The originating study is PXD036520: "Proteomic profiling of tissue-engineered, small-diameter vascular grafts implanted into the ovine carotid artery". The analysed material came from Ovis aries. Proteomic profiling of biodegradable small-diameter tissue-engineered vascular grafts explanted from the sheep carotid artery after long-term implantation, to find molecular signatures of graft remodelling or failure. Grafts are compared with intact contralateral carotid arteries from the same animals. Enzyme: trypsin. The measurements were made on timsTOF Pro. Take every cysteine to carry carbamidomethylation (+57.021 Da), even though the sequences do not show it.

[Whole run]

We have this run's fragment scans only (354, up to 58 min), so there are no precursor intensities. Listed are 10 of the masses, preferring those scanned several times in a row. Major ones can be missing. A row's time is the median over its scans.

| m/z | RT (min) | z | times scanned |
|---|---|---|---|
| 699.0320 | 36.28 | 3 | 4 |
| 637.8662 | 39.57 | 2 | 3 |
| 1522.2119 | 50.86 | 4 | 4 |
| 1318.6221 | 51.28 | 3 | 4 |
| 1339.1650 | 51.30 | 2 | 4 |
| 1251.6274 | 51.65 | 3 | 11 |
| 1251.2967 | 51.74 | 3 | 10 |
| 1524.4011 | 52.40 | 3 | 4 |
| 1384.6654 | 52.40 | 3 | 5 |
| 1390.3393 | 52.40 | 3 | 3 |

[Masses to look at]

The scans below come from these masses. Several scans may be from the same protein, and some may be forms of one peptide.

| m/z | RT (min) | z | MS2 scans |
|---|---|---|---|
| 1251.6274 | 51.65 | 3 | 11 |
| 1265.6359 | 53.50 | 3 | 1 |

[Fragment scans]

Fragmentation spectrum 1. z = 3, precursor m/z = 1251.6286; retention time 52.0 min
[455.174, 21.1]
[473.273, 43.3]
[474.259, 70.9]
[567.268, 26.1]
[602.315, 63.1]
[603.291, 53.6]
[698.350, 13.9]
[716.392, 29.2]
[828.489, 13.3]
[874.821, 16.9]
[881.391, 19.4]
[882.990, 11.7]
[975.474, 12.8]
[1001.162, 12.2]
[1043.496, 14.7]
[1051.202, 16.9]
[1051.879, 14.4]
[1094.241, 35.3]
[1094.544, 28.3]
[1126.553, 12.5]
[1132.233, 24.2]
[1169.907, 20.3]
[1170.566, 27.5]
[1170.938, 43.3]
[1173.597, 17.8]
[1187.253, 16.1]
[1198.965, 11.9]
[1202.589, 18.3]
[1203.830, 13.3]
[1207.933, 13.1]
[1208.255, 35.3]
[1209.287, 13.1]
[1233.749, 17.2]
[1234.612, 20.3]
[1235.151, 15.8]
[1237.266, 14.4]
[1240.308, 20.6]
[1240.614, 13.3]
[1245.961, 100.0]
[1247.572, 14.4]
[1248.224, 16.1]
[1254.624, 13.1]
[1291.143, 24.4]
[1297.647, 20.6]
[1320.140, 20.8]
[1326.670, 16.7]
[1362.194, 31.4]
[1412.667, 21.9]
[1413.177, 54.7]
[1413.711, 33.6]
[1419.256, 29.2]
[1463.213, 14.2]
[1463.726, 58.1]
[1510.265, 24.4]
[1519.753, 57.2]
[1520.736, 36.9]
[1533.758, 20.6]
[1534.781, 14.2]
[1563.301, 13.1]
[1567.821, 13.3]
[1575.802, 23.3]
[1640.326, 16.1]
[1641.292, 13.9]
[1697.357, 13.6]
Identified fragments:
* 473.273 = y4
* 602.315 = y5 +E
* 828.489 = y7 +LL
* 882.990 = y15^2+
* 1326.670 = y23^2+
* 1362.194 = y24^2+ +A
* 1533.758 = y27^2+ +ETL
* 1291.143 = b23^2+
* 1412.667 = b25^2+ +DQ
* 1463.213 = b26^2+ +T
* 1519.753 = b27^2+ +L
* 1697.357 = b30^2+ +LEL
* 1170.566 = b11-18
* 1245.961 = parent-17^3+
* 1413.177 = b25^2+ 13C
Proposed sequence: TIDDLEETLASAKEEN[Deamidated]VEIHQTLDQTLLELNNL
Certainty: 0.55
Could also be: TIDDLEETLASAKEENVEIHQ[Deamidated]TLDQTLLELNNL - 0.15; TIDDLEETLASAKEENVEIHQTLDQ[Deamidated]TLLELNNL - 0.15; anything else - 0.15
Localization is not certain.

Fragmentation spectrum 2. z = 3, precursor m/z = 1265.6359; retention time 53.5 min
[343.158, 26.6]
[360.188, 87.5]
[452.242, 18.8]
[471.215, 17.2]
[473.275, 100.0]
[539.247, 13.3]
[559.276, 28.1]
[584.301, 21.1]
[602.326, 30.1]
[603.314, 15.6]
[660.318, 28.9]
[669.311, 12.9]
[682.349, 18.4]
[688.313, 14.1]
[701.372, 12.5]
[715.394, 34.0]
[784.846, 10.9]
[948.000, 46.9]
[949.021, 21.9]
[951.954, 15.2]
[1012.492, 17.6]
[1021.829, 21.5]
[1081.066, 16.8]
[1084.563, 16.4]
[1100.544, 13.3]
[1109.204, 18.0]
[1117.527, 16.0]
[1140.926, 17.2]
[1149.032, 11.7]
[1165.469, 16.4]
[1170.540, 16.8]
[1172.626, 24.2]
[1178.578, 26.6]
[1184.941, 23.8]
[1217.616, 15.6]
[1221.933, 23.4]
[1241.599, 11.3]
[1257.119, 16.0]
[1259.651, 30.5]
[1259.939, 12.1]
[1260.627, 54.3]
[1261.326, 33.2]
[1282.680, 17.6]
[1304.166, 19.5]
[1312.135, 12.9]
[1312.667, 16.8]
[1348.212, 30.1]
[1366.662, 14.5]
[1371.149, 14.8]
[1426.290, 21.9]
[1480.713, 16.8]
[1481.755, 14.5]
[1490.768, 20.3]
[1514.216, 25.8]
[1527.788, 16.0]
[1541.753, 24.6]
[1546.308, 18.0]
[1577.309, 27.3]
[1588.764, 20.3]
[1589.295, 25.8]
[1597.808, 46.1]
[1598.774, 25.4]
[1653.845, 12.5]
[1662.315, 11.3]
Identified fragments:
* 360.188 = y3 +NNL
* 473.275 = y4 +L
* 602.326 = y5 +E
* 715.394 = y6 +L
* 1172.626 = y10
* 1304.166 = y22^2+
* 1312.135 = b23^2+
* 343.158 = y3-17
* 584.301 = y5-18
* 1481.755 = y26-17^2+
* 669.311 = b6-18
* 1012.492 = b9-18
* 1170.540 = b11-18
* 1241.599 = b12-18
* 1541.753 = b14-18
* 1588.764 = b28-17^2+
* 1259.651 = parent-18^3+
* 1259.939 = parent-17^3+
Proposed sequence: TIDDLEETLASAK[Carbamyl]EENVEIHQTLDQTLLELNNL
Certainty: 0.40
Could also be: anything else - 0.60

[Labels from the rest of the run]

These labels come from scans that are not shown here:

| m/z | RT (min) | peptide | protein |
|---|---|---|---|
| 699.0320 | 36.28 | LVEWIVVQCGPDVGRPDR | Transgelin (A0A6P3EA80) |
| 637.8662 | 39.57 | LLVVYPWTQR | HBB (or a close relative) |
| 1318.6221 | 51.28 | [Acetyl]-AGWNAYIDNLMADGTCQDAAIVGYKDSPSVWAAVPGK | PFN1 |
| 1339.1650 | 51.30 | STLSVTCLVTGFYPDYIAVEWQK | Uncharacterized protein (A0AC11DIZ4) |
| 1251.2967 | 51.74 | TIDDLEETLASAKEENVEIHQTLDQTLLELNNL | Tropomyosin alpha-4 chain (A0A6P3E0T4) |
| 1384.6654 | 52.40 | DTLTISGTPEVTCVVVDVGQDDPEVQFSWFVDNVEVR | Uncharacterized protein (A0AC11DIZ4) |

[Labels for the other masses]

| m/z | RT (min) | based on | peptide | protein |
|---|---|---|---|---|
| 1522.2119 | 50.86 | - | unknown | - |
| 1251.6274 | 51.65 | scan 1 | TIDDLEETLASAKEEN[Deamidated]VEIHQTLDQTLLELNNL (uncertain) | Tropomyosin alpha-4 chain (A0A6P3E0T4), if the peptide is right |
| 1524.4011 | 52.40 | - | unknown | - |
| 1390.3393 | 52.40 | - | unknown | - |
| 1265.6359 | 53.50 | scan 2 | TIDDLEETLASAK[Carbamyl]EENVEIHQTLDQTLLELNNL (only a guess) | Tropomyosin alpha-4 chain (A0A6P3E0T4), if the peptide is right |